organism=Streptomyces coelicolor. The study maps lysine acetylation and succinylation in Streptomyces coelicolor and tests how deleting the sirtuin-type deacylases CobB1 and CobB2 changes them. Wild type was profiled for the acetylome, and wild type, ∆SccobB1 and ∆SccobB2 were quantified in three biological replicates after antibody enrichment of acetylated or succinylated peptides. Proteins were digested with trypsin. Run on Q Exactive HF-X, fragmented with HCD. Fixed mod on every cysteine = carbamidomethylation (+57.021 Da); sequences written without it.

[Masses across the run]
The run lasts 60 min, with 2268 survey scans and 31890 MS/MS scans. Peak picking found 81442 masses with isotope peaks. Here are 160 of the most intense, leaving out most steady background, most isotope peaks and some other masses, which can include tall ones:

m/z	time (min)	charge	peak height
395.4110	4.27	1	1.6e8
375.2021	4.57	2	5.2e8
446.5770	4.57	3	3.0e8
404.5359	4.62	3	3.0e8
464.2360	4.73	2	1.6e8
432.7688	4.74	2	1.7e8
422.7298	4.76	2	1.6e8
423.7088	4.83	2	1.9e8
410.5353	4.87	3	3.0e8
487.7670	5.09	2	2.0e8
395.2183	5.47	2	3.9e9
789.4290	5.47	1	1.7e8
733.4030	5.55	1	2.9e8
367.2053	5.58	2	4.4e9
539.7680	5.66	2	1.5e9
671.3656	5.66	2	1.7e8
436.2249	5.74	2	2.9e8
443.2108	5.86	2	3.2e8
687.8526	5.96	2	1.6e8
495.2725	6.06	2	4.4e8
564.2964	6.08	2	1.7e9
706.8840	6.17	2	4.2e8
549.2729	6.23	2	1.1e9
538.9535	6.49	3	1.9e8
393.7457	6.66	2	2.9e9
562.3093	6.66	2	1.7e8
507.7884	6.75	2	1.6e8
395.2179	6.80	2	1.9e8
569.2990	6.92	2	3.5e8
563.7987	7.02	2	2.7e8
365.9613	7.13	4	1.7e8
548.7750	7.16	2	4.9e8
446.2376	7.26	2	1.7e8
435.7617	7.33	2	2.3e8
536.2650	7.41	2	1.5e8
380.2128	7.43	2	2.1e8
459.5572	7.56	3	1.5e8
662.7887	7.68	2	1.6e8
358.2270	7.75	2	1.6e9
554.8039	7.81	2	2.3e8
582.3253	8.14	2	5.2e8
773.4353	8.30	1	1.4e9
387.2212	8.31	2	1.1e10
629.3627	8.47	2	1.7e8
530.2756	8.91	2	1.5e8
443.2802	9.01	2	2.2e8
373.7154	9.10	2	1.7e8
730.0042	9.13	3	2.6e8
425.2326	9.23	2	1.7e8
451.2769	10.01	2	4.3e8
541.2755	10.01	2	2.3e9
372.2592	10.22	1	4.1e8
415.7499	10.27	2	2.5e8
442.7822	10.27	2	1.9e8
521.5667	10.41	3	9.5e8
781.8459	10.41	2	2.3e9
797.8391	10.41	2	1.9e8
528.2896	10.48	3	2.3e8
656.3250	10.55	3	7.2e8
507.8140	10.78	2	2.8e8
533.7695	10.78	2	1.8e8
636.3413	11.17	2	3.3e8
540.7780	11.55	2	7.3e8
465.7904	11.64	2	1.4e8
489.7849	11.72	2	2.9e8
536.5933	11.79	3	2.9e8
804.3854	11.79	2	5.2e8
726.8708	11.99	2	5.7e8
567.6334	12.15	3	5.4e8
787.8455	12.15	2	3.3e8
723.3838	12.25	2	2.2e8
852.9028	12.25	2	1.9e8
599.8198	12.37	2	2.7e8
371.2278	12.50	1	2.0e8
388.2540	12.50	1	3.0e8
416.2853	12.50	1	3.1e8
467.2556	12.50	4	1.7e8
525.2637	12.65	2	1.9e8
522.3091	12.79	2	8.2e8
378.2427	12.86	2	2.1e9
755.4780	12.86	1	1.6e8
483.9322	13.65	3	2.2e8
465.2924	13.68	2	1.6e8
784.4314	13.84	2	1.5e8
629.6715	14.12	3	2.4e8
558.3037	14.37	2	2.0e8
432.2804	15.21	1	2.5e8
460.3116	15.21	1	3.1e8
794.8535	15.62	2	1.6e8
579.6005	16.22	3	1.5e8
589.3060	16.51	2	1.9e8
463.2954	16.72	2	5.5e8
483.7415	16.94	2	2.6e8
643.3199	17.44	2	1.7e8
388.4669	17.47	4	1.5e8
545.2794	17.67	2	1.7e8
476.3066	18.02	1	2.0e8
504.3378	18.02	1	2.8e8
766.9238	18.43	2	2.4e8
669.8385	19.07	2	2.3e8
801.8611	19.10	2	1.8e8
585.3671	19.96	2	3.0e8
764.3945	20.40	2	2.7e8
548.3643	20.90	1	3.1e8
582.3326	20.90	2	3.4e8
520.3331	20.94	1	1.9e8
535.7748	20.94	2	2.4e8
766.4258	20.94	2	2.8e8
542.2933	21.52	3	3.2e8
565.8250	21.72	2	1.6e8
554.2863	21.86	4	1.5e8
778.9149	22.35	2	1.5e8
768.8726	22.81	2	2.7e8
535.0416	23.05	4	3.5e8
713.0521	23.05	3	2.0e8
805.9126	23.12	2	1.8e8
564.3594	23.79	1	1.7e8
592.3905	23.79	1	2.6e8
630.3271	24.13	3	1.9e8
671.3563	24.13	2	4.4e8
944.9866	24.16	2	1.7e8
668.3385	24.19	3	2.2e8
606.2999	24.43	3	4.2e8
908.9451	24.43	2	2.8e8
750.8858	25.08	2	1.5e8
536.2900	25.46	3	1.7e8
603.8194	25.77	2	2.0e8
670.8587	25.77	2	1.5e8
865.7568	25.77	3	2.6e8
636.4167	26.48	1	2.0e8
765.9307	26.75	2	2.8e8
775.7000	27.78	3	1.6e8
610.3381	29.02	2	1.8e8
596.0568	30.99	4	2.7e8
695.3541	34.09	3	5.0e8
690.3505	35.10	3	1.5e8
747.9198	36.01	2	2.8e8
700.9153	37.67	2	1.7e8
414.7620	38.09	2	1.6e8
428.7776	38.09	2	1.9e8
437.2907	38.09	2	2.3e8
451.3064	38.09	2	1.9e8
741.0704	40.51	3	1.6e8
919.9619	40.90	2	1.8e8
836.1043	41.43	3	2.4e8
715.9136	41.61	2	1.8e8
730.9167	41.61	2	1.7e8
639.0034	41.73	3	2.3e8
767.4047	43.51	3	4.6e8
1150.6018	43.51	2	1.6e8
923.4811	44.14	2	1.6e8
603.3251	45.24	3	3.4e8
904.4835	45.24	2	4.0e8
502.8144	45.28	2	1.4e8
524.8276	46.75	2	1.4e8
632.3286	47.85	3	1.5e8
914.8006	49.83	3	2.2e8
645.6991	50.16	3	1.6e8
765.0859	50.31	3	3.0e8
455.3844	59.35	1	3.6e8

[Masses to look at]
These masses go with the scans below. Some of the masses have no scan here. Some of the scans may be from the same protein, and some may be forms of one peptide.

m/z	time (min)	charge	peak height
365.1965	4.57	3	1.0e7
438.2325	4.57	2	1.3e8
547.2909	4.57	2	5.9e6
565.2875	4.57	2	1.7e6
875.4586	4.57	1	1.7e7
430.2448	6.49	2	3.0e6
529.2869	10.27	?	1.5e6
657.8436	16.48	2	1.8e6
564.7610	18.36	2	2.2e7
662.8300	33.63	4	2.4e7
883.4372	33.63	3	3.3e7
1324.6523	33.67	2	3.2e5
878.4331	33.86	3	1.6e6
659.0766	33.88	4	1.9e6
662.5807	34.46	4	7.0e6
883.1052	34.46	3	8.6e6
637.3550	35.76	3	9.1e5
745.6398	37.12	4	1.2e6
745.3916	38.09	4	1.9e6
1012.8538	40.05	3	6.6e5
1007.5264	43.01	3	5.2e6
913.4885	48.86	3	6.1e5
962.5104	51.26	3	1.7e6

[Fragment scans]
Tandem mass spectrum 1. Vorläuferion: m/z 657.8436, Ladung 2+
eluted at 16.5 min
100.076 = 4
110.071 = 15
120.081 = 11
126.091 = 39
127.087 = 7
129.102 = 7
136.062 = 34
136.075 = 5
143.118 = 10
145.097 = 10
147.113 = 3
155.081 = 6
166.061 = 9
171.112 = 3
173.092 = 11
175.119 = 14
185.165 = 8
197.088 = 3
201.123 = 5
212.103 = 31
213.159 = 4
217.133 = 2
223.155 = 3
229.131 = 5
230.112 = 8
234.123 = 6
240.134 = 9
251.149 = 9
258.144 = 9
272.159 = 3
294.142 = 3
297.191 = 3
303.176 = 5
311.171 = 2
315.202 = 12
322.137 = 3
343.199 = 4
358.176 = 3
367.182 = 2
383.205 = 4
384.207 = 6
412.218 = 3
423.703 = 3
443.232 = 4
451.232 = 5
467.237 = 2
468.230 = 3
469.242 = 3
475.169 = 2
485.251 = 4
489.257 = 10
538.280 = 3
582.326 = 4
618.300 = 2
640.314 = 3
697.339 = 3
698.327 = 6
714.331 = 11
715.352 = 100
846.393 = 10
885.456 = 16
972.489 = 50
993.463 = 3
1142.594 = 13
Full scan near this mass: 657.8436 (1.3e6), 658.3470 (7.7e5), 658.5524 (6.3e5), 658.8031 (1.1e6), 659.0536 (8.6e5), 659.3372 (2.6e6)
Peak annotations: imm(K(ac)-NH3) = 126.091; imm(K(ac)) = 143.118; a2 = 145.097; b2-H2O = 155.081; GL internal = 171.112; b2 = 173.092; y1 = 175.119; LS internal = 201.123; b3-H2O = 212.103; b3 = 230.112; SK(ac)-H2O internal = 240.134; SK(ac) internal = 258.144; TGL internal = 272.159; y2 = 303.176; a4 = 315.202; b4 = 343.199; y5++ = 358.176; b5-H2O = 412.218; y6++ = 443.232; y3 = 489.257; b6-H2O = 582.326; y4 = 618.300; y5-H2O = 697.339; y5-NH3 = 698.327; y5 = 715.352; y6 = 885.456; y7 = 972.489; y9 = 1142.594
Putative peptide: ATGLSK(ac)PEWQR
Posterior probability: 0.99
Other possibilities: nothing close
From: TetR-family regulatory protein (SCO7624, Q9F3D3)

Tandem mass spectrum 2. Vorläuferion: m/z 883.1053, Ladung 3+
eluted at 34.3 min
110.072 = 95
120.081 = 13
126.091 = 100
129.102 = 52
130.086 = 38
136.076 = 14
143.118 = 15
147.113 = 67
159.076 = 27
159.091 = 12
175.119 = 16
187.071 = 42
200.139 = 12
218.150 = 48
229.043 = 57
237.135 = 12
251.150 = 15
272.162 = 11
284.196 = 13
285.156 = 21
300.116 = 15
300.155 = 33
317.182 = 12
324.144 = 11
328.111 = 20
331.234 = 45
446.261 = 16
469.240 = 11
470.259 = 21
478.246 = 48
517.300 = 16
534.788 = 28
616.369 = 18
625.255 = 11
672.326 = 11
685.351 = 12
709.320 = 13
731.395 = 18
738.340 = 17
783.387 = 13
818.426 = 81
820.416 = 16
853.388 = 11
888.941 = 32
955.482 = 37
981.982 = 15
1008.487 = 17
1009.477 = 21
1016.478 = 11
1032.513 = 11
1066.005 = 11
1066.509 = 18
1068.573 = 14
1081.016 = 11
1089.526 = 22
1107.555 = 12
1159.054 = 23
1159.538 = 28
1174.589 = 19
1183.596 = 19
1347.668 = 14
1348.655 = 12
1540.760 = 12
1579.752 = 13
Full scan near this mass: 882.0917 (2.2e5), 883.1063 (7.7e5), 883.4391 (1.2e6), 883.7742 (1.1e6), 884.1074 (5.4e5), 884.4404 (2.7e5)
Peak annotations: imm(H) = 110.072; imm(K(ac)-NH3) = 126.091; y1-H2O = 129.102; y1-NH3 = 130.086; imm(K(ac)) = 143.118; y1 = 147.113; a2 = 159.076; imm(W) = 159.091; b2 = 187.071; y2-H2O = 200.139; y2 = 218.150; HV internal = 237.135; LH internal = 251.150; a3 = 272.162; IK(ac) internal = 284.196; K(ac)N internal = 285.156; b3 = 300.155; WH internal = 324.144; y3 = 331.234; y4 = 446.261; y9-H2O++ = 469.240; b4 = 470.259; y9++ = 478.246; y5 = 517.300; y10++ = 534.788; y6 = 616.369; b6 = 685.351; y7 = 731.395; y20+++ = 783.387; y8 = 818.426; y15++ = 820.416; y16++ = 888.941; y9 = 955.482; y17++ = 981.982; b8 = 1008.487; b17++ = 1016.478; y18++ = 1032.513; b18++ = 1066.005; b18++ M+1 = 1066.509; y10 = 1068.573; y19-NH3++ = 1081.016; y19++ = 1089.526; b9 = 1107.555; b20++ = 1159.054; y20++ = 1174.589; y11 = 1183.596; y14 = 1540.760; b13 = 1579.752
Putative peptide: DAIK(ac)NTWHVEEVDLHSDVADLAK
Posterior probability: 0.99
Other possibilities: nothing close
From: Ribonucleoside-diphosphate reductase subunit beta (nrdM, Q9K3C2)

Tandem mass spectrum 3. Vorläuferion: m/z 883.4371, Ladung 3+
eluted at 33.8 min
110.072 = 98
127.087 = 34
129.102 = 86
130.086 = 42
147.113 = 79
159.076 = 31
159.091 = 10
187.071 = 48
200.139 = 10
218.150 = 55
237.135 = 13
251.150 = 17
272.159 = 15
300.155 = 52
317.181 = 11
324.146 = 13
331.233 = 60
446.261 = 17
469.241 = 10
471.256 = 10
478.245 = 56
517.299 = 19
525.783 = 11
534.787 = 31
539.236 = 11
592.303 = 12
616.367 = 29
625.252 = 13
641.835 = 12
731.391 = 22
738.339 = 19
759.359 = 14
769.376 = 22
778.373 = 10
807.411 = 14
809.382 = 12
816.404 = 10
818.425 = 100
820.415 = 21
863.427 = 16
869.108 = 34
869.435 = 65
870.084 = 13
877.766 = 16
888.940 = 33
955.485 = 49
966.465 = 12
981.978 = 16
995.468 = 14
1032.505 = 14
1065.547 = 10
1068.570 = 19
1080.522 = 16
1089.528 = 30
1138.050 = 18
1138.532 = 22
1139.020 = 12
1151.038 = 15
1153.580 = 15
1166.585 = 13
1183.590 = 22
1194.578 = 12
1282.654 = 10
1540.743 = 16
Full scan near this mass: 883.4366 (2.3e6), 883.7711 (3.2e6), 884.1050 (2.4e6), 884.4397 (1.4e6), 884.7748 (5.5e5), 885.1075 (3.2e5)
Against scan 2, this peptide measures about 1.00 Da heavier. Recurring here: scan 2's y10++, y11, y14, y15++, y16++, y17++, y18++ and y19++. Moved by the same mass: scan 2's b4 to 471.256.
Peak annotations: imm(H) = 110.072; y1-H2O = 129.102; y1-NH3 = 130.086; y1 = 147.113; a2 = 159.076; imm(W) = 159.091; b2 = 187.071; y2-H2O = 200.139; y2 = 218.150; HV internal = 237.135; LH internal = 251.150; a3 = 272.159; b3 = 300.155; WH internal = 324.146; y3 = 331.233; y4 = 446.261; y9-H2O++ = 469.241; b4 = 471.256; y9++ = 478.245; y5 = 517.299; y10-H2O++ = 525.783; y10++ = 534.787; NTWH internal = 539.236; y11++ = 592.303; y6 = 616.367; y12++ = 641.835; y7 = 731.391; y8 = 818.425; y15++ = 820.415; prec-NH3+++ = 877.766; y16++ = 888.940; y9 = 955.485; y17++ = 981.978; y18++ = 1032.505; y10 = 1068.570; y19-H2O++ = 1080.522; y19++ = 1089.528; y11 = 1183.590; y12 = 1282.654; y14 = 1540.743
Putative peptide: DAIK(carb)NTWHVEEVDLHSDVADLAK
Posterior probability: 0.90
Other possibilities: nothing close
From: Ribonucleoside-diphosphate reductase subunit beta (nrdM, Q9K3C2)

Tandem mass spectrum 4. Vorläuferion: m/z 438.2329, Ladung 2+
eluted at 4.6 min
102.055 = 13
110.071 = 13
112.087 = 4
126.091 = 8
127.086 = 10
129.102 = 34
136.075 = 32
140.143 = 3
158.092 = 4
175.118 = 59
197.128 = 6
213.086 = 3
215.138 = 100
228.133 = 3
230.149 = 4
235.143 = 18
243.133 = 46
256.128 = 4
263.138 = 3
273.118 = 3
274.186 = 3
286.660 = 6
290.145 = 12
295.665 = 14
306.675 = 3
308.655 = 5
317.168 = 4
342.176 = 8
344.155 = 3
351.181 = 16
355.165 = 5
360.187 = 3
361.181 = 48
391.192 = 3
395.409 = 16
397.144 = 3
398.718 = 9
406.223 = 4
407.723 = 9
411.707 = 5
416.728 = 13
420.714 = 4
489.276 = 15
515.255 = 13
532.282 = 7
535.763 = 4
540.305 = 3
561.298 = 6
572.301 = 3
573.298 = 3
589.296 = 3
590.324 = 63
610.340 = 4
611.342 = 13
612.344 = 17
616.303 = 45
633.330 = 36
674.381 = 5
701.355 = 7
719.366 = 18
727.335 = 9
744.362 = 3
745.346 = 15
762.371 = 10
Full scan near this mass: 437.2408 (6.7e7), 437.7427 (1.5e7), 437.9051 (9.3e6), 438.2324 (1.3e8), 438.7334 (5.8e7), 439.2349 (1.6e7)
Peak annotations: imm(E) = 102.055; imm(R-NH3) = 112.087; y1-NH3 = 158.092; y1 = 175.118; a2 = 215.138; b2 = 243.133; y2-NH3 = 273.118; y2 = 290.145; y5-NH3++ = 308.655; y5++ = 317.168; y3-NH3 = 344.155; y3 = 361.181; y4-NH3 = 515.255; y4 = 532.282; y5-NH3 = 616.303; y5 = 633.330; y6-H2O = 744.362; y6-NH3 = 745.346; y6 = 762.371
Putative peptide: LETK(carb)ADR
Posterior probability: 0.85
Other possibilities: anything else (0.15)
From: Ribonucleoside-diphosphate reductase subunit beta (nrdM, Q9K3C2)

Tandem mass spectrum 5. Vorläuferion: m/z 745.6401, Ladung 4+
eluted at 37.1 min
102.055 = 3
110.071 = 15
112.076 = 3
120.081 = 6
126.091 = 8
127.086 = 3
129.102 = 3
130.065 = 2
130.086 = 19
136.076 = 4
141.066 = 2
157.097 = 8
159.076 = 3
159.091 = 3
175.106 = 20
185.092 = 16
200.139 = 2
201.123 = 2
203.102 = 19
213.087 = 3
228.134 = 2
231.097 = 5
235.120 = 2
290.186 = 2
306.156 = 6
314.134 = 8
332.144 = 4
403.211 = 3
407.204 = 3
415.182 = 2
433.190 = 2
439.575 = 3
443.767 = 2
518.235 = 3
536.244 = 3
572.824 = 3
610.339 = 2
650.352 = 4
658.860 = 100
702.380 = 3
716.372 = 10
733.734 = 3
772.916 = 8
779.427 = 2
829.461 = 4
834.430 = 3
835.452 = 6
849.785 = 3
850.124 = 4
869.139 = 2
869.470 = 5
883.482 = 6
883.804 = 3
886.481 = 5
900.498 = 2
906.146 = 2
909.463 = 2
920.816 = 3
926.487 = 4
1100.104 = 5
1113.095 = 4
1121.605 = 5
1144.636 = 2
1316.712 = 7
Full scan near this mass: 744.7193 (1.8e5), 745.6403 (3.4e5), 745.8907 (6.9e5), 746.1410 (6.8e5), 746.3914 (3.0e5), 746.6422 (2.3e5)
Peak annotations: none
Putative peptide: none found

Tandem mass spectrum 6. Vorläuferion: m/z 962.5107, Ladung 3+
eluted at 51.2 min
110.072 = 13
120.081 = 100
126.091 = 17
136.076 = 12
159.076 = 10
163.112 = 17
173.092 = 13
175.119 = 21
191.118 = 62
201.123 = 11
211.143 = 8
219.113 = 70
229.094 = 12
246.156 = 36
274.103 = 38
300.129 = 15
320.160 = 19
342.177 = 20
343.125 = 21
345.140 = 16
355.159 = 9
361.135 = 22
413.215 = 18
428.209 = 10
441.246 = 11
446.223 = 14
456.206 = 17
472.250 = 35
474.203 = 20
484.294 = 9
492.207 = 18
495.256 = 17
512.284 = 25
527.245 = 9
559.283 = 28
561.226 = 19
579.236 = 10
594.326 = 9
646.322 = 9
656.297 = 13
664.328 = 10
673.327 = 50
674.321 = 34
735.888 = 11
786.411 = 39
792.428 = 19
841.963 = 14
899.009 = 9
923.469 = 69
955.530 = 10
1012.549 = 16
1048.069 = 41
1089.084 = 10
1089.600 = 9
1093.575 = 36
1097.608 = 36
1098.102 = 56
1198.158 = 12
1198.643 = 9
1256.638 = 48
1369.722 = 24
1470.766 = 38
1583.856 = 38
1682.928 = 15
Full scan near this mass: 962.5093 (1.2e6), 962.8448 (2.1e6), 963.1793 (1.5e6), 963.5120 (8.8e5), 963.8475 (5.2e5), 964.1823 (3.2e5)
Peak annotations: imm(H) = 110.072; imm(F) = 120.081; imm(K(ac)-NH3) = 126.091; imm(Y) = 136.076; TG internal = 159.076; AT internal = 173.092; y1 = 175.119; a2 = 191.118; SI internal = 201.123; b2 = 219.113; NN internal = 229.094; y2 = 246.156; TGD internal = 274.103; ANN internal = 300.129; b3 = 320.160; NNL internal = 342.177; ATGD internal = 345.140; TGDS internal = 361.135; ANNL internal = 413.215; NNLV internal = 441.246; y4 = 472.250; b5-H2O = 474.203; b5 = 492.207; y5 = 559.283; b6-H2O = 561.226; b6 = 579.236; y6-NH3 = 656.297; y6 = 673.327; b7-H2O = 674.321; y12++ = 735.888; y7 = 786.411; y13++ = 792.428; y14++ = 841.963; y8 = 923.469; y16++ = 955.530; y17++ = 1012.549; y18++ = 1048.069; y19-NH3++ = 1089.084; y9 = 1093.575; y19++ = 1097.608; b20-H2O++ = 1098.102; b22-H2O++ = 1198.643; y10 = 1256.638; y11 = 1369.722; y12 = 1470.766; y13 = 1583.856; y14 = 1682.928
Putative peptide: FATGDSIVANNLVLTLYK(ac)HINSPEAR
Posterior probability: 0.99
Other possibilities: nothing close
From: Ribonucleoside-diphosphate reductase subunit beta (nrdM, Q9K3C2)

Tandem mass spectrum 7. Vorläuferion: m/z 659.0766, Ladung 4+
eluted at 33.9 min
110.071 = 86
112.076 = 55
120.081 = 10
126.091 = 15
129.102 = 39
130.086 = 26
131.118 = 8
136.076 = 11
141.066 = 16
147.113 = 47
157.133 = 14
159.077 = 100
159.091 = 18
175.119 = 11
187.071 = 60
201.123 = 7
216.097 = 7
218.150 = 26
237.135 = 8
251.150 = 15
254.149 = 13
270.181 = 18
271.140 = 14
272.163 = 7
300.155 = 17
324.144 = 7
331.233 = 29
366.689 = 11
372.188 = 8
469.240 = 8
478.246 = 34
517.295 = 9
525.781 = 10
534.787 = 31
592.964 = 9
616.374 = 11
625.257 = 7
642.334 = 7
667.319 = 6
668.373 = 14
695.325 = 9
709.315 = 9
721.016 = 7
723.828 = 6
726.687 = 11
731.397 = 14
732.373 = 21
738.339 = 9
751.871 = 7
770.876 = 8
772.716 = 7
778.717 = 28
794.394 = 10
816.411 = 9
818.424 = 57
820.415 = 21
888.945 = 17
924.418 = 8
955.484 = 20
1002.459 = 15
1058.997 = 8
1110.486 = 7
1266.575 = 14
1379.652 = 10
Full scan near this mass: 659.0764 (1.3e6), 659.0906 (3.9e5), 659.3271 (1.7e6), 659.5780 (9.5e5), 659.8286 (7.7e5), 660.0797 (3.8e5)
Relative to scan 2, the neutral mass is about 14.02 Da lighter. The peaks in common include that scan's y5, y7, y8, y9, y9++, y10++, y15++ and y16++. Shifted by that mass, divided by the ion's charge: scan 2's b18++ to 1058.997, y20+++ to 778.717.
Peak annotations: imm(H) = 110.071; y1-H2O = 129.102; y1-NH3 = 130.086; y1 = 147.113; a2 = 159.077; imm(W) = 159.091; b2 = 187.071; y2-NH3 = 201.123; NT internal = 216.097; y2 = 218.150; HV internal = 237.135; LH internal = 251.150; IK(fo) internal = 270.181; K(fo)N internal = 271.140; a3 = 272.163; b3 = 300.155; WH internal = 324.144; y3 = 331.233; K(fo)NT internal = 372.188; y9-H2O++ = 469.240; y9++ = 478.246; y5 = 517.295; y10-H2O++ = 525.781; y10++ = 534.787; y16+++ = 592.964; y19+++ = 726.687; y7 = 731.397; y14++ = 770.876; y20+++ = 778.717; y21+++ = 816.411; y8 = 818.424; y15++ = 820.415; y16++ = 888.945; y9 = 955.484; b18++ = 1058.997
Putative peptide: DAIK(fo)NTWHVEEVDLHSDVADLAK
Posterior probability: 0.85
Other possibilities: anything else (0.15)
From: Ribonucleoside-diphosphate reductase subunit beta (nrdM, Q9K3C2)

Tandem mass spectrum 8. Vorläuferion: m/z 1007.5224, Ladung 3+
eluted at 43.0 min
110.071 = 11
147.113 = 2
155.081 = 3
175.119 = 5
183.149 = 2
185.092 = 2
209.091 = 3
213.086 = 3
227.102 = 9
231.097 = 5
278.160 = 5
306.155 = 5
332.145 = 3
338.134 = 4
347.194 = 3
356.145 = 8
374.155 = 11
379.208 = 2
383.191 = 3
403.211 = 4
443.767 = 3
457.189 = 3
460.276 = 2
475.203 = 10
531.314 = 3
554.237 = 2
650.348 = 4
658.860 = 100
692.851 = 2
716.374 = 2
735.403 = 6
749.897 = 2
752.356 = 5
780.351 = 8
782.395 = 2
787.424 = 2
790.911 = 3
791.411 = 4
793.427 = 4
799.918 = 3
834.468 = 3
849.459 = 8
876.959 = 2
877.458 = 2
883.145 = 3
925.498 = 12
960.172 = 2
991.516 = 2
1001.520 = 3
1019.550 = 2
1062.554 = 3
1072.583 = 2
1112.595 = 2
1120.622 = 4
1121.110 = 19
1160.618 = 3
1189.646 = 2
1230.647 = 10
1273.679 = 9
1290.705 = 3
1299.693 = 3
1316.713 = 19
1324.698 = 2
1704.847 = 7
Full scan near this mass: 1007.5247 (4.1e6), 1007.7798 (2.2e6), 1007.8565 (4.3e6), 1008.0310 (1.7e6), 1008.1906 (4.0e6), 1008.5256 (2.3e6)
Peak annotations: imm(H) = 110.071; PG internal = 155.081; y1 = 175.119; DP-CO internal = 185.092; DP internal = 213.086; b2-H2O = 227.102; TE internal = 231.097; y2 = 306.155; TET internal = 332.145; b3-H2O = 356.145; b3 = 374.155; LDPG internal = 383.191; y3 = 403.211; y7++ = 443.767; b4-H2O = 457.189; b4 = 475.203; y11-NH3++ = 650.348; y11++ = 658.860; y12++ = 716.374; a7 = 752.356; b7 = 780.351; prec-H2O+++ = 1001.520; y18++ = 1072.583; y19-NH3++ = 1112.595; y19++ = 1121.110; y22++ = 1273.679; y11-NH3 = 1299.693; y11 = 1316.713; b15 = 1704.847
Putative peptide: (ac)-TTETPAHPTTK(ac)NLLDPGFELTLRPMR
Posterior probability: 0.90
Other possibilities: nothing close
From: Ribonucleoside-diphosphate reductase subunit beta (nrdM, Q9K3C2)

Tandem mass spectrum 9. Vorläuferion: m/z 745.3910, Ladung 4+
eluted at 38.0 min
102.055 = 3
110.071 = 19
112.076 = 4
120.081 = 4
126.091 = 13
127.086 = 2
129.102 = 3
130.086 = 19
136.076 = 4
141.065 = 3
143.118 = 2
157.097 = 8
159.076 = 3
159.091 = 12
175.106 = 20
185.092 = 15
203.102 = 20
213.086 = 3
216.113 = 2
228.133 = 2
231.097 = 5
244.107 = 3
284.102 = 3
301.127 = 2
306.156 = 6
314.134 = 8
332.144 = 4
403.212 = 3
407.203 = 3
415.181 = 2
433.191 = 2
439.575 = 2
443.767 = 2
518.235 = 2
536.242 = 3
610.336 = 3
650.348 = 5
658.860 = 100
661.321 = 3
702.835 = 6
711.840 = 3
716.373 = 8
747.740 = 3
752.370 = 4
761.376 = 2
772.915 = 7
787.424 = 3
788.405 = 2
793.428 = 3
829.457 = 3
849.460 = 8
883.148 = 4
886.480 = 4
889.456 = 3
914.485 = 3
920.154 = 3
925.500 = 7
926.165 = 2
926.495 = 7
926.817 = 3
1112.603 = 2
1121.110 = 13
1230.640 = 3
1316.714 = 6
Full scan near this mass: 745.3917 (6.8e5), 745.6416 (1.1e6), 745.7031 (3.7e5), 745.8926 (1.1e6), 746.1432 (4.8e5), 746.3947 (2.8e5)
Relative to scan 8, this peptide measures about 42.01 Da lighter. Shared peaks include scan 8's y2, y3, y7++, y11, y11++, y12++ and y19++. Moved by the same mass: that scan's b3 to 332.144, b4 to 433.191.
Peak annotations: imm(E) = 102.055; imm(H) = 110.071; imm(F) = 120.081; imm(K(ac)-NH3) = 126.091; imm(K(ac)) = 143.118; a2 = 175.106; b2-H2O = 185.092; b2 = 203.102; DP internal = 213.086; NL internal = 228.133; TE internal = 231.097; y2 = 306.156; b3-H2O = 314.134; b3 = 332.144; y3 = 403.212; TPAH internal = 407.203; b4-H2O = 415.181; b4 = 433.191; y11+++ = 439.575; y7++ = 443.767; y10++ = 610.336; y11-NH3++ = 650.348; y11++ = 658.860; b12++ = 661.321; y12++ = 716.373; y19+++ = 747.740; y13++ = 772.915; y20+++ = 793.428; y14++ = 829.457; y22+++ = 849.460; y23+++ = 883.148; y15++ = 886.480; y19-NH3++ = 1112.603; y19++ = 1121.110; y11 = 1316.714
Putative peptide: TTETPAHPTTK(ac)NLLDPGFELTLRPMR
Posterior probability: 0.99
Other possibilities: nothing close
From: Ribonucleoside-diphosphate reductase subunit beta (nrdM, Q9K3C2)

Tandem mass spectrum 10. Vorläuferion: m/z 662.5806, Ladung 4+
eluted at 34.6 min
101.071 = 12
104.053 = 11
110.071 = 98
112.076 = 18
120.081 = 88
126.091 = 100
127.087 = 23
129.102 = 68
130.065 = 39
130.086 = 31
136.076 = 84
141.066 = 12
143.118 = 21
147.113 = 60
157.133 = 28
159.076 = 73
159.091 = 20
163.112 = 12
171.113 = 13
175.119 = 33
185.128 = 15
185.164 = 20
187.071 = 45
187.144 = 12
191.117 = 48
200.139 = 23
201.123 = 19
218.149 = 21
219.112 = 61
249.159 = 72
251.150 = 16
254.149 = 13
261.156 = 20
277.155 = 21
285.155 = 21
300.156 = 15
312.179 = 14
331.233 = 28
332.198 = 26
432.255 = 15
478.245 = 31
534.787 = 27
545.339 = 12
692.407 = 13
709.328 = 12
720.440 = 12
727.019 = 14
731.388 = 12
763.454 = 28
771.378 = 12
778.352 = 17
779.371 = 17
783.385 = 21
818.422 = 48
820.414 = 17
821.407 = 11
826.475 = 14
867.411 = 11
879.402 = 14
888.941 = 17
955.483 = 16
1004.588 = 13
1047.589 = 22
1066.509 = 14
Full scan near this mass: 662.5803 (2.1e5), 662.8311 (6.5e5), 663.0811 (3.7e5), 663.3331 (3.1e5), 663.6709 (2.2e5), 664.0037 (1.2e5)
Same neutral mass as scan 2, in a different charge state and at about the same time. The peaks in common include that scan's y7, y8, y9, y9++, y10++, y15++, y16++ and y20+++.
Peak annotations: imm(H) = 110.071; imm(K(ac)-NH3) = 126.091; y1-H2O = 129.102; y1-NH3 = 130.086; imm(K(ac)) = 143.118; y1 = 147.113; a2 = 159.076; imm(W) = 159.091; b2 = 187.071; y2-H2O = 200.139; y2-NH3 = 201.123; y2 = 218.149; b3 = 300.156; y3 = 331.233; y9++ = 478.245; y10++ = 534.787; y7 = 731.388; y20+++ = 783.385; y8 = 818.422; y15++ = 820.414; y16++ = 888.941; y9 = 955.483
Putative peptide: DAIK(ac)NTWHVEEVDLHSDVADLAK
Posterior probability: 0.99
Other possibilities: nothing close
From: Ribonucleoside-diphosphate reductase subunit beta (nrdM, Q9K3C2)

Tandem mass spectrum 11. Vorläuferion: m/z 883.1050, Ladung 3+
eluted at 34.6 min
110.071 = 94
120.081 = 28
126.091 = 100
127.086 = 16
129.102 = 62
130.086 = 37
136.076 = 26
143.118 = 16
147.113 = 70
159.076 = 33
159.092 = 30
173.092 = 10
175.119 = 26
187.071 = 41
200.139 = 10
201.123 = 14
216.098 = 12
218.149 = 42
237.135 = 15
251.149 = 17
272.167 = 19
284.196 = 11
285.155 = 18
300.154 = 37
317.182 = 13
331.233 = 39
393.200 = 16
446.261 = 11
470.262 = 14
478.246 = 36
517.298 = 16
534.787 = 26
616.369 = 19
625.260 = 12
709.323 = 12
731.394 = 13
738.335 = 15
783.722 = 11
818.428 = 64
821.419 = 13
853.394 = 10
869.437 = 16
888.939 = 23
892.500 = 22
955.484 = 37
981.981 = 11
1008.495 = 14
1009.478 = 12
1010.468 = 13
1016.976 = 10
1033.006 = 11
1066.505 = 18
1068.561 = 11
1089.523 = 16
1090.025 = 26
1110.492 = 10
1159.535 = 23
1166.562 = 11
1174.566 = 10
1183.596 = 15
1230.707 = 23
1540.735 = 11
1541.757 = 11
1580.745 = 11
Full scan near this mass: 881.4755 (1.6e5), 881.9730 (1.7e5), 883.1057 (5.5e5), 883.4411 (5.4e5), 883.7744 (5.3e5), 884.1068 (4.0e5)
Same neutral mass as scan 10, in a different charge state and at about the same time. Recurring here: that scan's y2, y3, y7, y8, y9, y9++, y10++ and y16++.
Peak annotations: imm(H) = 110.071; imm(K(ac)-NH3) = 126.091; y1-H2O = 129.102; y1-NH3 = 130.086; imm(K(ac)) = 143.118; y1 = 147.113; a2 = 159.076; imm(W) = 159.092; b2 = 187.071; y2-H2O = 200.139; y2-NH3 = 201.123; NT internal = 216.098; y2 = 218.149; HV internal = 237.135; LH internal = 251.149; IK(ac) internal = 284.196; K(ac)N internal = 285.155; b3 = 300.154; y3 = 331.233; y4 = 446.261; b4 = 470.262; y9++ = 478.246; y5 = 517.298; y10++ = 534.787; y6 = 616.369; y7 = 731.394; y8 = 818.428; y16++ = 888.939; y9 = 955.484; y17++ = 981.981; b8 = 1008.495; y10 = 1068.561; y19++ = 1089.523; y19++ M+1 = 1090.025; y11-NH3 = 1166.562; y20++ = 1174.566; y11 = 1183.596; y14 = 1540.735
Putative peptide: DAIK(ac)NTWHVEEVDLHSDVADLAK
Posterior probability: 0.99
Other possibilities: nothing close
From: Ribonucleoside-diphosphate reductase subunit beta (nrdM, Q9K3C2)

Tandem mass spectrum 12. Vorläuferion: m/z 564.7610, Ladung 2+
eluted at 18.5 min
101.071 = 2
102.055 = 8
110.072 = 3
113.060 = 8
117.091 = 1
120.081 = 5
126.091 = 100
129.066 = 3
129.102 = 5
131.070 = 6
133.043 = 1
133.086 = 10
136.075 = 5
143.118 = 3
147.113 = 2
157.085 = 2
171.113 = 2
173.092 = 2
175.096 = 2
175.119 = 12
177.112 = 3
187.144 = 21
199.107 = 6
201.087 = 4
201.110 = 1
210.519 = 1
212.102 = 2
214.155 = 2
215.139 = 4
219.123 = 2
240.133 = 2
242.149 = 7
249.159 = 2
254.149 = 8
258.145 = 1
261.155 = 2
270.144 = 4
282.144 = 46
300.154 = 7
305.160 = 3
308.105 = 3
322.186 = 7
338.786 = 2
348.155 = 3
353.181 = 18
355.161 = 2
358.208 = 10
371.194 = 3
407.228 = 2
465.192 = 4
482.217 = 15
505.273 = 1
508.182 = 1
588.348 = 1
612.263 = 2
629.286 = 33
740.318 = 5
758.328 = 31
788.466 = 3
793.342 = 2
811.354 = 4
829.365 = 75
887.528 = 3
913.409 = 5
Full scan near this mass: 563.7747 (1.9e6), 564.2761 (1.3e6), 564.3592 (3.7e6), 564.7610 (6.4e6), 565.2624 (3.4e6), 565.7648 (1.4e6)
Peak annotations: a1 = 102.055; imm(F) = 120.081; imm(K(ac)-NH3) = 126.091; imm(C(cam)) = 133.043; imm(K(ac)) = 143.118; AE-CO internal = 173.092; y1 = 175.119; AE internal = 201.087; K(ac)A-CO internal = 214.155; K(ac)A internal = 242.149; b2-H2O = 282.144; b2 = 300.154; y2-NH3 = 305.160; FC internal = 308.105; y2 = 322.186; AEF internal = 348.155; b3-H2O = 353.181; b3 = 371.194; y3-NH3 = 465.192; y3 = 482.217; AEFC internal = 508.182; y4-NH3 = 612.263; y4 = 629.286; y5-H2O = 740.318; y5 = 758.328; y6-H2O = 811.354; y6 = 829.365
Putative peptide: EK(ac)AEFCFR
Posterior probability: 0.99
Other possibilities: nothing close
From: Ribonucleoside-diphosphate reductase subunit beta (nrdM, Q9K3C2)

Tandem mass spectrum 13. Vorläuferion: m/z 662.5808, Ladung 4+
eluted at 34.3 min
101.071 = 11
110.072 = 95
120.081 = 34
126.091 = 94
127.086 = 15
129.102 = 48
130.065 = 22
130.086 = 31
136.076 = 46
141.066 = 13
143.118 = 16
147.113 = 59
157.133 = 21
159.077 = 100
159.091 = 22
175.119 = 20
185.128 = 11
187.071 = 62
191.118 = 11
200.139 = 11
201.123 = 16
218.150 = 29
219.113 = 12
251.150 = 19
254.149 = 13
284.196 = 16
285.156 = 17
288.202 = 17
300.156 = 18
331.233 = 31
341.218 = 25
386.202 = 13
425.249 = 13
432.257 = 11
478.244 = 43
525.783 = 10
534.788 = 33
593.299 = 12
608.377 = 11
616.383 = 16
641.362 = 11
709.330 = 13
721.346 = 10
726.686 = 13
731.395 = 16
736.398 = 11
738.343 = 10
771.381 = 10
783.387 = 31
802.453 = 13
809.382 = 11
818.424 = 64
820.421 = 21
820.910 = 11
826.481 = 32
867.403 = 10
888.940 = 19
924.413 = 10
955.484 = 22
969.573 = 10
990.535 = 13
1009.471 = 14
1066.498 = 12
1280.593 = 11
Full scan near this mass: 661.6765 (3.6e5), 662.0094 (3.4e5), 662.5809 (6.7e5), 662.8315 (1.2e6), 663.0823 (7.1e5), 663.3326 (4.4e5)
Same neutral mass as scan 2, at another charge and at about the same time. Shared peaks include scan 2's y3, y7, y8, y9, y9++, y10++, y16++ and y20+++.
Peak annotations: imm(H) = 110.072; imm(K(ac)-NH3) = 126.091; y1-H2O = 129.102; y1-NH3 = 130.086; imm(K(ac)) = 143.118; y1 = 147.113; AI-CO internal = 157.133; a2 = 159.077; imm(W) = 159.091; AI internal = 185.128; b2 = 187.071; y2-H2O = 200.139; y2-NH3 = 201.123; y2 = 218.150; LH internal = 251.150; IK(ac) internal = 284.196; K(ac)N internal = 285.156; b3 = 300.156; y3 = 331.233; K(ac)NT internal = 386.202; y9++ = 478.244; y10-H2O++ = 525.783; y10++ = 534.788; y19+++ = 726.686; y7 = 731.395; y20+++ = 783.387; y8 = 818.424; y16++ = 888.940; y9 = 955.484
Putative peptide: DAIK(ac)NTWHVEEVDLHSDVADLAK
Posterior probability: 0.99
Other possibilities: nothing close
From: Ribonucleoside-diphosphate reductase subunit beta (nrdM, Q9K3C2)

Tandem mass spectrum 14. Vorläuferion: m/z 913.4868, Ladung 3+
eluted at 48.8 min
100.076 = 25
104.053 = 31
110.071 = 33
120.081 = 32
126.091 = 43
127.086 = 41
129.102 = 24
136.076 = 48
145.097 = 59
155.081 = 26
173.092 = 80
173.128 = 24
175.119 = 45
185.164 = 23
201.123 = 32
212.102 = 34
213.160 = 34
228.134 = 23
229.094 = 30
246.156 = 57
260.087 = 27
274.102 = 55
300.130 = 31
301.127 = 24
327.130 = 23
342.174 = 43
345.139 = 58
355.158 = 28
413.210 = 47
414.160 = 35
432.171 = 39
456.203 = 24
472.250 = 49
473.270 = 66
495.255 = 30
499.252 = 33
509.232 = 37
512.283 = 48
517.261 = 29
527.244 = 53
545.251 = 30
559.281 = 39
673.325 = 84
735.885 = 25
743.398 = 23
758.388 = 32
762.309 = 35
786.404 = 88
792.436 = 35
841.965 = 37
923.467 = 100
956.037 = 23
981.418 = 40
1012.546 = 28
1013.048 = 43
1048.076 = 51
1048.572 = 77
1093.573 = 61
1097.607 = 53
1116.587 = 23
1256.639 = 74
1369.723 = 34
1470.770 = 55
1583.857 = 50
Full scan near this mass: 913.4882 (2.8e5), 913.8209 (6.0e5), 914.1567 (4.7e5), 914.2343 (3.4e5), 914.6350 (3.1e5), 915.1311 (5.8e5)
Relative to scan 6, the neutral mass is about 147.07 Da lighter. The peaks in common include that scan's y12, y12++, y13, y13++, y14++, y17++, y18++ and y19++. Shifted by that mass: that scan's b3 to 173.092 (b2 here), b5 to 345.139 (b4 here), b6 to 432.171 (b5 here).
Peak annotations: imm(H) = 110.071; imm(K(ac)-NH3) = 126.091; imm(Y) = 136.076; a2 = 145.097; b2-H2O = 155.081; b2 = 173.092; SI-CO internal = 173.128; y1 = 175.119; IV-CO internal = 185.164; SI internal = 201.123; b3-H2O = 212.102; IV internal = 213.160; NL internal = 228.134; NN internal = 229.094; y2 = 246.156; GDS internal = 260.087; TGD internal = 274.102; ANN internal = 300.130; b4-H2O = 327.130; NNL internal = 342.174; b4 = 345.139; ANNL internal = 413.210; b5-H2O = 414.160; b5 = 432.171; y4 = 472.250; a6 = 517.261; b6-H2O = 527.244; b6 = 545.251; y5 = 559.281; y6 = 673.325; y12++ = 735.885; y7 = 786.404; y13++ = 792.436; y14++ = 841.965; y8 = 923.467; y17++ = 1012.546; y17++ M+1 = 1013.048; y18++ = 1048.076; y18++ M+1 = 1048.572; y9 = 1093.573; y19++ = 1097.607; y10 = 1256.639; b14 = 1369.723; y12 = 1470.770; y13 = 1583.857
Putative peptide: ATGDSIVANNLVLTLYK(ac)HINSPEAR
Posterior probability: 0.99
Other possibilities: nothing close
From: Ribonucleoside-diphosphate reductase subunit beta (nrdM, Q9K3C2)

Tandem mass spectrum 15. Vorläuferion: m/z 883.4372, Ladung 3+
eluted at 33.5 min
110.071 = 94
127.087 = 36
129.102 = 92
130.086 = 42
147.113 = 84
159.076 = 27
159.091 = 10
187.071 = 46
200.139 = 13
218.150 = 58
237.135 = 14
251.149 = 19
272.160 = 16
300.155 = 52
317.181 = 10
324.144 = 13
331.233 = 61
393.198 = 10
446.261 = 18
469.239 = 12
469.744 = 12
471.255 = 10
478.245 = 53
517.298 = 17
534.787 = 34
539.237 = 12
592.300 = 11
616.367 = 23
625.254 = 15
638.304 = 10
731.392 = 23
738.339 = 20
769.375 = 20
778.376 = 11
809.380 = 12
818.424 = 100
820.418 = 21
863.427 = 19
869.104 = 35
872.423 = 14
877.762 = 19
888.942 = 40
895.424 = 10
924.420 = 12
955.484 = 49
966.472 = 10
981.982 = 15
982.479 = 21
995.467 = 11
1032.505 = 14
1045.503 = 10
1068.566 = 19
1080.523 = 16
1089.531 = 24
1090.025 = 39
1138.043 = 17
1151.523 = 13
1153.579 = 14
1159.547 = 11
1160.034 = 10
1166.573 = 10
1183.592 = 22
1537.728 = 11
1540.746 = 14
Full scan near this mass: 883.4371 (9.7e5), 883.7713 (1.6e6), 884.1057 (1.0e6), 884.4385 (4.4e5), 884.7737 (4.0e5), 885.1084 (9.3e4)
Same precursor as scan 3 and at about the same time. Recurring here: that scan's y11, y11++, y14, y15++, y16++, y17++, y18++ and y19++.
Peak annotations: imm(H) = 110.071; y1-H2O = 129.102; y1-NH3 = 130.086; y1 = 147.113; a2 = 159.076; imm(W) = 159.091; b2 = 187.071; y2-H2O = 200.139; y2 = 218.150; HV internal = 237.135; LH internal = 251.149; a3 = 272.160; b3 = 300.155; WH internal = 324.144; y3 = 331.233; y4 = 446.261; y9-H2O++ = 469.239; y9-H2O++ M+1 = 469.744; b4 = 471.255; y9++ = 478.245; y5 = 517.298; y10++ = 534.787; NTWH internal = 539.237; y11++ = 592.300; y6 = 616.367; y7 = 731.392; y8 = 818.424; y15++ = 820.418; b7 = 872.423; prec-NH3+++ = 877.762; y16++ = 888.942; y9 = 955.484; y17++ = 981.982; y17++ M+1 = 982.479; y18++ = 1032.505; y10 = 1068.566; y19-H2O++ = 1080.523; y19++ = 1089.531; y19++ M+1 = 1090.025; b20++ = 1159.547; y11-NH3 = 1166.573; y11 = 1183.592; y14 = 1540.746
Putative peptide: DAIK(carb)NTWHVEEVDLHSDVADLAK
Posterior probability: 0.90
Other possibilities: nothing close
From: Ribonucleoside-diphosphate reductase subunit beta (nrdM, Q9K3C2)

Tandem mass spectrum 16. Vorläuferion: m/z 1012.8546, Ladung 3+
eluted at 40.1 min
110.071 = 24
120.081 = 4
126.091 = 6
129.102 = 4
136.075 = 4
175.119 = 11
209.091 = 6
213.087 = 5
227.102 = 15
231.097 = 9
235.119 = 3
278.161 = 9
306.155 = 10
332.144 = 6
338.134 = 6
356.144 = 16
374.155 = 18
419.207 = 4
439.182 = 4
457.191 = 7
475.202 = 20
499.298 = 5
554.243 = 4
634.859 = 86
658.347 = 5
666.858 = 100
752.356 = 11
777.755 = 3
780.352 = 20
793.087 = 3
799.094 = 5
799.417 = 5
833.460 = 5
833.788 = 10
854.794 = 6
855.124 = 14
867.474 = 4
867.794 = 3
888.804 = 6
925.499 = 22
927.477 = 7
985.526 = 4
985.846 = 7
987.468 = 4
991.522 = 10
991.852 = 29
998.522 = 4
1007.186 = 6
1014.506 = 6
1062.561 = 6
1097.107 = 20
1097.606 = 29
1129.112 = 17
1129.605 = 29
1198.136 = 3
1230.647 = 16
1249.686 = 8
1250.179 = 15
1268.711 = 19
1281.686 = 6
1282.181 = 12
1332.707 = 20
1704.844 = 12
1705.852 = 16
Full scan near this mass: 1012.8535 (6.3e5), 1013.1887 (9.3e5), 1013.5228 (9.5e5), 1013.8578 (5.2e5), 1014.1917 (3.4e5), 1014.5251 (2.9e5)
Compared with scan 8, the neutral mass is about 16.00 Da heavier. Recurring here: that scan's b3, b4, b7, b15 and y1. Shifted by that mass, divided by the ion's charge: scan 8's y3 to 419.207, y11 to 1332.707, y11++ to 666.858, y19++ to 1129.112, y22++ to 1281.686.
Peak annotations: imm(H) = 110.071; imm(F) = 120.081; imm(K(ac)-NH3) = 126.091; y1 = 175.119; b2-H2O = 227.102; PAH internal = 306.155; TET internal = 332.144; b3-H2O = 356.144; b3 = 374.155; y3 = 419.207; b4-H2O = 457.191; b4 = 475.202; b5-H2O = 554.243; y11-CH4SO++ = 634.859; y11-NH3++ = 658.347; y11++ = 666.858; a7 = 752.356; b7 = 780.352; prec-CH4SO+++ = 991.522; prec-CH4SO+++ M+1 = 991.852; prec-NH3+++ = 1007.186; y19-CH4SO++ = 1097.107; y19-CH4SO++ M+1 = 1097.606; y19++ = 1129.112; y19++ M+1 = 1129.605; y22-CH4SO++ = 1249.686; y22-CH4SO++ M+1 = 1250.179; y11-CH4SO = 1268.711; y22++ = 1281.686; y22++ M+1 = 1282.181; y11 = 1332.707; b15 = 1704.844; b15 M+1 = 1705.852
Putative peptide: (ac)-TTETPAHPTTK(ac)NLLDPGFELTLRPM(ox)R
Posterior probability: 0.60
Other possibilities: anything else (0.40)
From: Ribonucleoside-diphosphate reductase subunit beta (nrdM, Q9K3C2), if the peptide is right

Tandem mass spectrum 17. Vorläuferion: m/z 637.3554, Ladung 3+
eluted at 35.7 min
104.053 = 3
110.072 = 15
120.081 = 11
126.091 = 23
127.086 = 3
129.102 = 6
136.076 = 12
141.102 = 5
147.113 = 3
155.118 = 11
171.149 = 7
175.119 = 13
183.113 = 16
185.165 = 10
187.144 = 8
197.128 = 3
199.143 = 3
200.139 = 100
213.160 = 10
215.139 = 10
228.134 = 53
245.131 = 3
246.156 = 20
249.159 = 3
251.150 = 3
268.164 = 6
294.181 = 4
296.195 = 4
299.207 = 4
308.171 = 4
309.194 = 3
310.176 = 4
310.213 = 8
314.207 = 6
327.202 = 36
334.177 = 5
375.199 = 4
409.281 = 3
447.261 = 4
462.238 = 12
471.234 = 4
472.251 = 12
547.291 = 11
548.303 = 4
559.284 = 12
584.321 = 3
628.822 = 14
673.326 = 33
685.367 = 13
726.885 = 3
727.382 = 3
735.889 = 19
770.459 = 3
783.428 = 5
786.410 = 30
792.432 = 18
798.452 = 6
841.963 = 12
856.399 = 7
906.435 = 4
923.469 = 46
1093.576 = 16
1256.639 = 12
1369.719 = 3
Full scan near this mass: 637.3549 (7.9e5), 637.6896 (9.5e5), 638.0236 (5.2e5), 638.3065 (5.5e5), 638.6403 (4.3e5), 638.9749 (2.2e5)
Compared with scan 14, this peptide measures about 828.39 Da lighter. Recurring here: that scan's y6, y7, y8, y9, y10, y12++, y13++ and y14++.
Peak annotations: imm(H) = 110.072; imm(K(ac)-NH3) = 126.091; imm(Y) = 136.076; y1 = 175.119; LV-CO internal = 185.165; LT-CO internal = 187.144; LT-H2O internal = 197.128; a2 = 200.139; LV internal = 213.160; LT internal = 215.139; b2 = 228.134; y2 = 246.156; HI internal = 251.150; VLT-H2O internal = 296.195; a3 = 299.207; K(ac)H internal = 308.171; b3-H2O = 309.194; b3-NH3 = 310.176; VLT internal = 314.207; b3 = 327.202; YK(ac) internal = 334.177; y3 = 375.199; LYK(ac) internal = 447.261; y8++ = 462.238; YK(ac)H internal = 471.234; y4 = 472.251; y9++ = 547.291; y5 = 559.284; LYK(ac)H internal = 584.321; y10++ = 628.822; y6 = 673.326; y11++ = 685.367; y12-H2O++ = 726.885; y12-NH3++ = 727.382; y12++ = 735.889; y13-H2O++ = 783.428; y7 = 786.410; y13++ = 792.432; y14++ = 841.963; y8-NH3 = 906.435; y8 = 923.469; y9 = 1093.576; y10 = 1256.639; y11 = 1369.719
Putative peptide: NLVLTLYK(ac)HINSPEAR
Posterior probability: 0.99
Other possibilities: nothing close
From: Ribonucleoside-diphosphate reductase subunit beta (nrdM, Q9K3C2)

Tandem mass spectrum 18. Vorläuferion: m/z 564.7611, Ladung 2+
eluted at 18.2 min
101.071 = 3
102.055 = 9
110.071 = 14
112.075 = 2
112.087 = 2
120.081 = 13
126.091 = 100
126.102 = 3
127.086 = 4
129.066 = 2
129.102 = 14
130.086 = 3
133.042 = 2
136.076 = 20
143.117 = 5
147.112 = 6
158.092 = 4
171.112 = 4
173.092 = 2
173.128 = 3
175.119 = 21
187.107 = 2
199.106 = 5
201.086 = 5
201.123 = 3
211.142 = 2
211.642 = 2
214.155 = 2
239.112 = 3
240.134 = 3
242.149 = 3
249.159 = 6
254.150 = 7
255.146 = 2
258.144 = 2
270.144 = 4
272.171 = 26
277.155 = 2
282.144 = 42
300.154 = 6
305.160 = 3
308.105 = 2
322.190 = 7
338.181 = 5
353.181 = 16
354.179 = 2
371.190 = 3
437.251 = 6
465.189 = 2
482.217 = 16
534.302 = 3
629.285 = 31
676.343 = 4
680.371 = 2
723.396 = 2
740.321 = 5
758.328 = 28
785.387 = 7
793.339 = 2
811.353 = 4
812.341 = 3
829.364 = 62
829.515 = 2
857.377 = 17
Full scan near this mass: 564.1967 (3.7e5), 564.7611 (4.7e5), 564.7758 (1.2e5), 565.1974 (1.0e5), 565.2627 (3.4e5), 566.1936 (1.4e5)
The same precursor as scan 12 and at about the same time. Recurring here: that scan's b2, b3, y1, y2, y3, y4, y5 and y6.
Peak annotations: a1 = 102.055; imm(R-NH3) = 112.087; imm(F) = 120.081; imm(K(ac)-NH3) = 126.091; imm(C(cam)) = 133.042; imm(K(ac)) = 143.117; y1-NH3 = 158.092; AE-CO internal = 173.092; y1 = 175.119; AE internal = 201.086; K(ac)A-CO internal = 214.155; K(ac)A internal = 242.149; b2-H2O = 282.144; b2 = 300.154; y2-NH3 = 305.160; FC internal = 308.105; y2 = 322.190; b3-H2O = 353.181; b3 = 371.190; y3-NH3 = 465.189; y3 = 482.217; y4 = 629.285; y5-H2O = 740.321; y5 = 758.328; y6-H2O = 811.353; y6-NH3 = 812.341; y6 = 829.364
Putative peptide: EK(ac)AEFCFR
Posterior probability: 0.99
Other possibilities: nothing close
From: Ribonucleoside-diphosphate reductase subunit beta (nrdM, Q9K3C2)

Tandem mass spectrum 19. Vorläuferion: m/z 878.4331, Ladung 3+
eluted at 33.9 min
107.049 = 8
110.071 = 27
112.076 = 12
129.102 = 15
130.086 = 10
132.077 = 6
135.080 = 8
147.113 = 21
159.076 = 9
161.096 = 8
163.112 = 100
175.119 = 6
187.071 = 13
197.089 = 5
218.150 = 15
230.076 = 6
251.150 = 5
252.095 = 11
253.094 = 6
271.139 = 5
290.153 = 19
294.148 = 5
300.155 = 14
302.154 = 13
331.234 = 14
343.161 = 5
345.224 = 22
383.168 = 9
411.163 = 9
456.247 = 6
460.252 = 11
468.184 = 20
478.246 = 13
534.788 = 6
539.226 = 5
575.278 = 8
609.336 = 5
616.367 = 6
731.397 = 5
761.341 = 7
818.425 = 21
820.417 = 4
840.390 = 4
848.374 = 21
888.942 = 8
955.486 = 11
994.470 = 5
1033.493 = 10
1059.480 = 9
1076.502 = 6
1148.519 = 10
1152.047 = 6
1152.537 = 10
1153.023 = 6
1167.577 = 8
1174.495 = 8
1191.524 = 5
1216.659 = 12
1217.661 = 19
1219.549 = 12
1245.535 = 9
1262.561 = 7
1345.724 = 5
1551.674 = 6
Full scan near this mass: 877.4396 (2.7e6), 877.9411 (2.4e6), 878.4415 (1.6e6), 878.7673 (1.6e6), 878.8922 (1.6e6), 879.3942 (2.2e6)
Same neutral mass as scan 7, in a different charge state and at about the same time. Recurring here: scan 7's y3, y7, y8, y9, y9++, y10++, y15++ and y16++.
Peak annotations: imm(H) = 110.071; y1-H2O = 129.102; y1-NH3 = 130.086; y1 = 147.113; a2 = 159.076; b2 = 187.071; y2 = 218.150; b3 = 300.155; y3 = 331.234; b4 = 456.247; y9++ = 478.246; y10++ = 534.788; y6 = 616.367; y7 = 731.397; y8 = 818.425; y15++ = 820.417; b7-NH3 = 840.390; y16++ = 888.942; y9 = 955.486; b8 = 994.470; y20++ = 1167.577
Putative peptide: DAIK(fo)NTWHVEEVDLHSDVADLAK
Posterior probability: 0.90
Other possibilities: nothing close
From: Ribonucleoside-diphosphate reductase subunit beta (nrdM, Q9K3C2)

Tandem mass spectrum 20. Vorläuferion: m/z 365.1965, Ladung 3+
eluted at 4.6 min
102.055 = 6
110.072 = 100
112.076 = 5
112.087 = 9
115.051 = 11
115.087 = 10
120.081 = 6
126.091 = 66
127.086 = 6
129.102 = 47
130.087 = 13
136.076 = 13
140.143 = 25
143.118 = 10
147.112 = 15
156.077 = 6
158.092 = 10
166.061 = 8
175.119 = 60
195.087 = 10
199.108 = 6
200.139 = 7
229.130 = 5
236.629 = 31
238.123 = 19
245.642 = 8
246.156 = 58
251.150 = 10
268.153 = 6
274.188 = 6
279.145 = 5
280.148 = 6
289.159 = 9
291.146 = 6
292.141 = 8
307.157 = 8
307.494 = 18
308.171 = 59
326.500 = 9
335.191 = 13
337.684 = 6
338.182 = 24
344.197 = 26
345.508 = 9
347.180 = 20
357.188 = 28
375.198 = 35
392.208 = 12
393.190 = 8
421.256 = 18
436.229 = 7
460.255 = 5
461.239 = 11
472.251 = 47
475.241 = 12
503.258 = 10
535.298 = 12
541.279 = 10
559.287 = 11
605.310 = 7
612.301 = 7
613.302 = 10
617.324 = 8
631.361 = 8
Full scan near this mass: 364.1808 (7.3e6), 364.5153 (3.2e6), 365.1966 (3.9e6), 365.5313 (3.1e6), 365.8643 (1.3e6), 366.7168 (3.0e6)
Relative to scan 17, the neutral mass is about 816.48 Da lighter. Shared peaks include that scan's y1, y2, y3, y4 and y5.
Peak annotations: imm(E) = 102.055; imm(H) = 110.072; imm(R-NH3) = 112.087; imm(K(ac)-NH3) = 126.091; a1 = 143.118; y1-NH3 = 158.092; y1 = 175.119; y2-NH3 = 229.130; y4++ = 236.629; y2 = 246.156; HI internal = 251.150; b4++ = 268.153; y5++ = 280.148; b2-NH3 = 291.146; b2 = 308.171; y3-H2O = 357.188; y3 = 375.198; b3 = 421.256; y4 = 472.251; b4 = 535.298; y5 = 559.287; b5-NH3 = 605.310
Putative peptide: K(ac)HINSPEAR
Posterior probability: 0.99
Other possibilities: nothing close
From: Ribonucleoside-diphosphate reductase subunit beta (nrdM, Q9K3C2)

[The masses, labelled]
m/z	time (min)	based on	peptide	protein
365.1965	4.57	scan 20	K(ac)HINSPEAR	nrdM
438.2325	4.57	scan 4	LETK(carb)ADR	nrdM
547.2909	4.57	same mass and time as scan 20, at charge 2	K(ac)HINSPEAR	nrdM
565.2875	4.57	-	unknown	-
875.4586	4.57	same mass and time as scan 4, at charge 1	LETK(carb)ADR	nrdM
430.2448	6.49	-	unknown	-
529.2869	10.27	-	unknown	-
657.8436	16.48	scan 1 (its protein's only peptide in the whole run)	ATGLSK(ac)PEWQR	TetR-family regulatory protein (Q9F3D3) (rests on one peptide)
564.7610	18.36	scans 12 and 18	EK(ac)AEFCFR	nrdM
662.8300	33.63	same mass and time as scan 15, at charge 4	DAIK(carb)NTWHVEEVDLHSDVADLAK	nrdM
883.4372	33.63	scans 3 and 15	DAIK(carb)NTWHVEEVDLHSDVADLAK	nrdM
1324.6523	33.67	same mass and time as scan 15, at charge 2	DAIK(carb)NTWHVEEVDLHSDVADLAK	nrdM
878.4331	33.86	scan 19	DAIK(fo)NTWHVEEVDLHSDVADLAK	nrdM
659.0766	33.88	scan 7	DAIK(fo)NTWHVEEVDLHSDVADLAK	nrdM
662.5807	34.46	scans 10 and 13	DAIK(ac)NTWHVEEVDLHSDVADLAK	nrdM
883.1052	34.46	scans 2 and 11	DAIK(ac)NTWHVEEVDLHSDVADLAK	nrdM
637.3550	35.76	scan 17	NLVLTLYK(ac)HINSPEAR	nrdM
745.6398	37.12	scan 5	unknown	-
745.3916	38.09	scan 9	TTETPAHPTTK(ac)NLLDPGFELTLRPMR	nrdM
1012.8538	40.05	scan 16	(ac)-TTETPAHPTTK(ac)NLLDPGFELTLRPM(ox)R (uncertain)	nrdM, if the peptide is right
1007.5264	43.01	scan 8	(ac)-TTETPAHPTTK(ac)NLLDPGFELTLRPMR	nrdM
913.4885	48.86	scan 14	ATGDSIVANNLVLTLYK(ac)HINSPEAR	nrdM
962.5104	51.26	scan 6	FATGDSIVANNLVLTLYK(ac)HINSPEAR	nrdM

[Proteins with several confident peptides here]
- Scans 2, 3, 4, 6, 7, 8, 9, 10, 11, 12, 13, 14, 15, 17, 18, 19 and 20: 8 peptides of Ribonucleoside-diphosphate reductase subunit beta (nrdM, Q9K3C2). These scans cover residues 2-27, 37-59, 75-100, 146-153 and 164-170 of its 343 residues. Scan 16 may belong here too.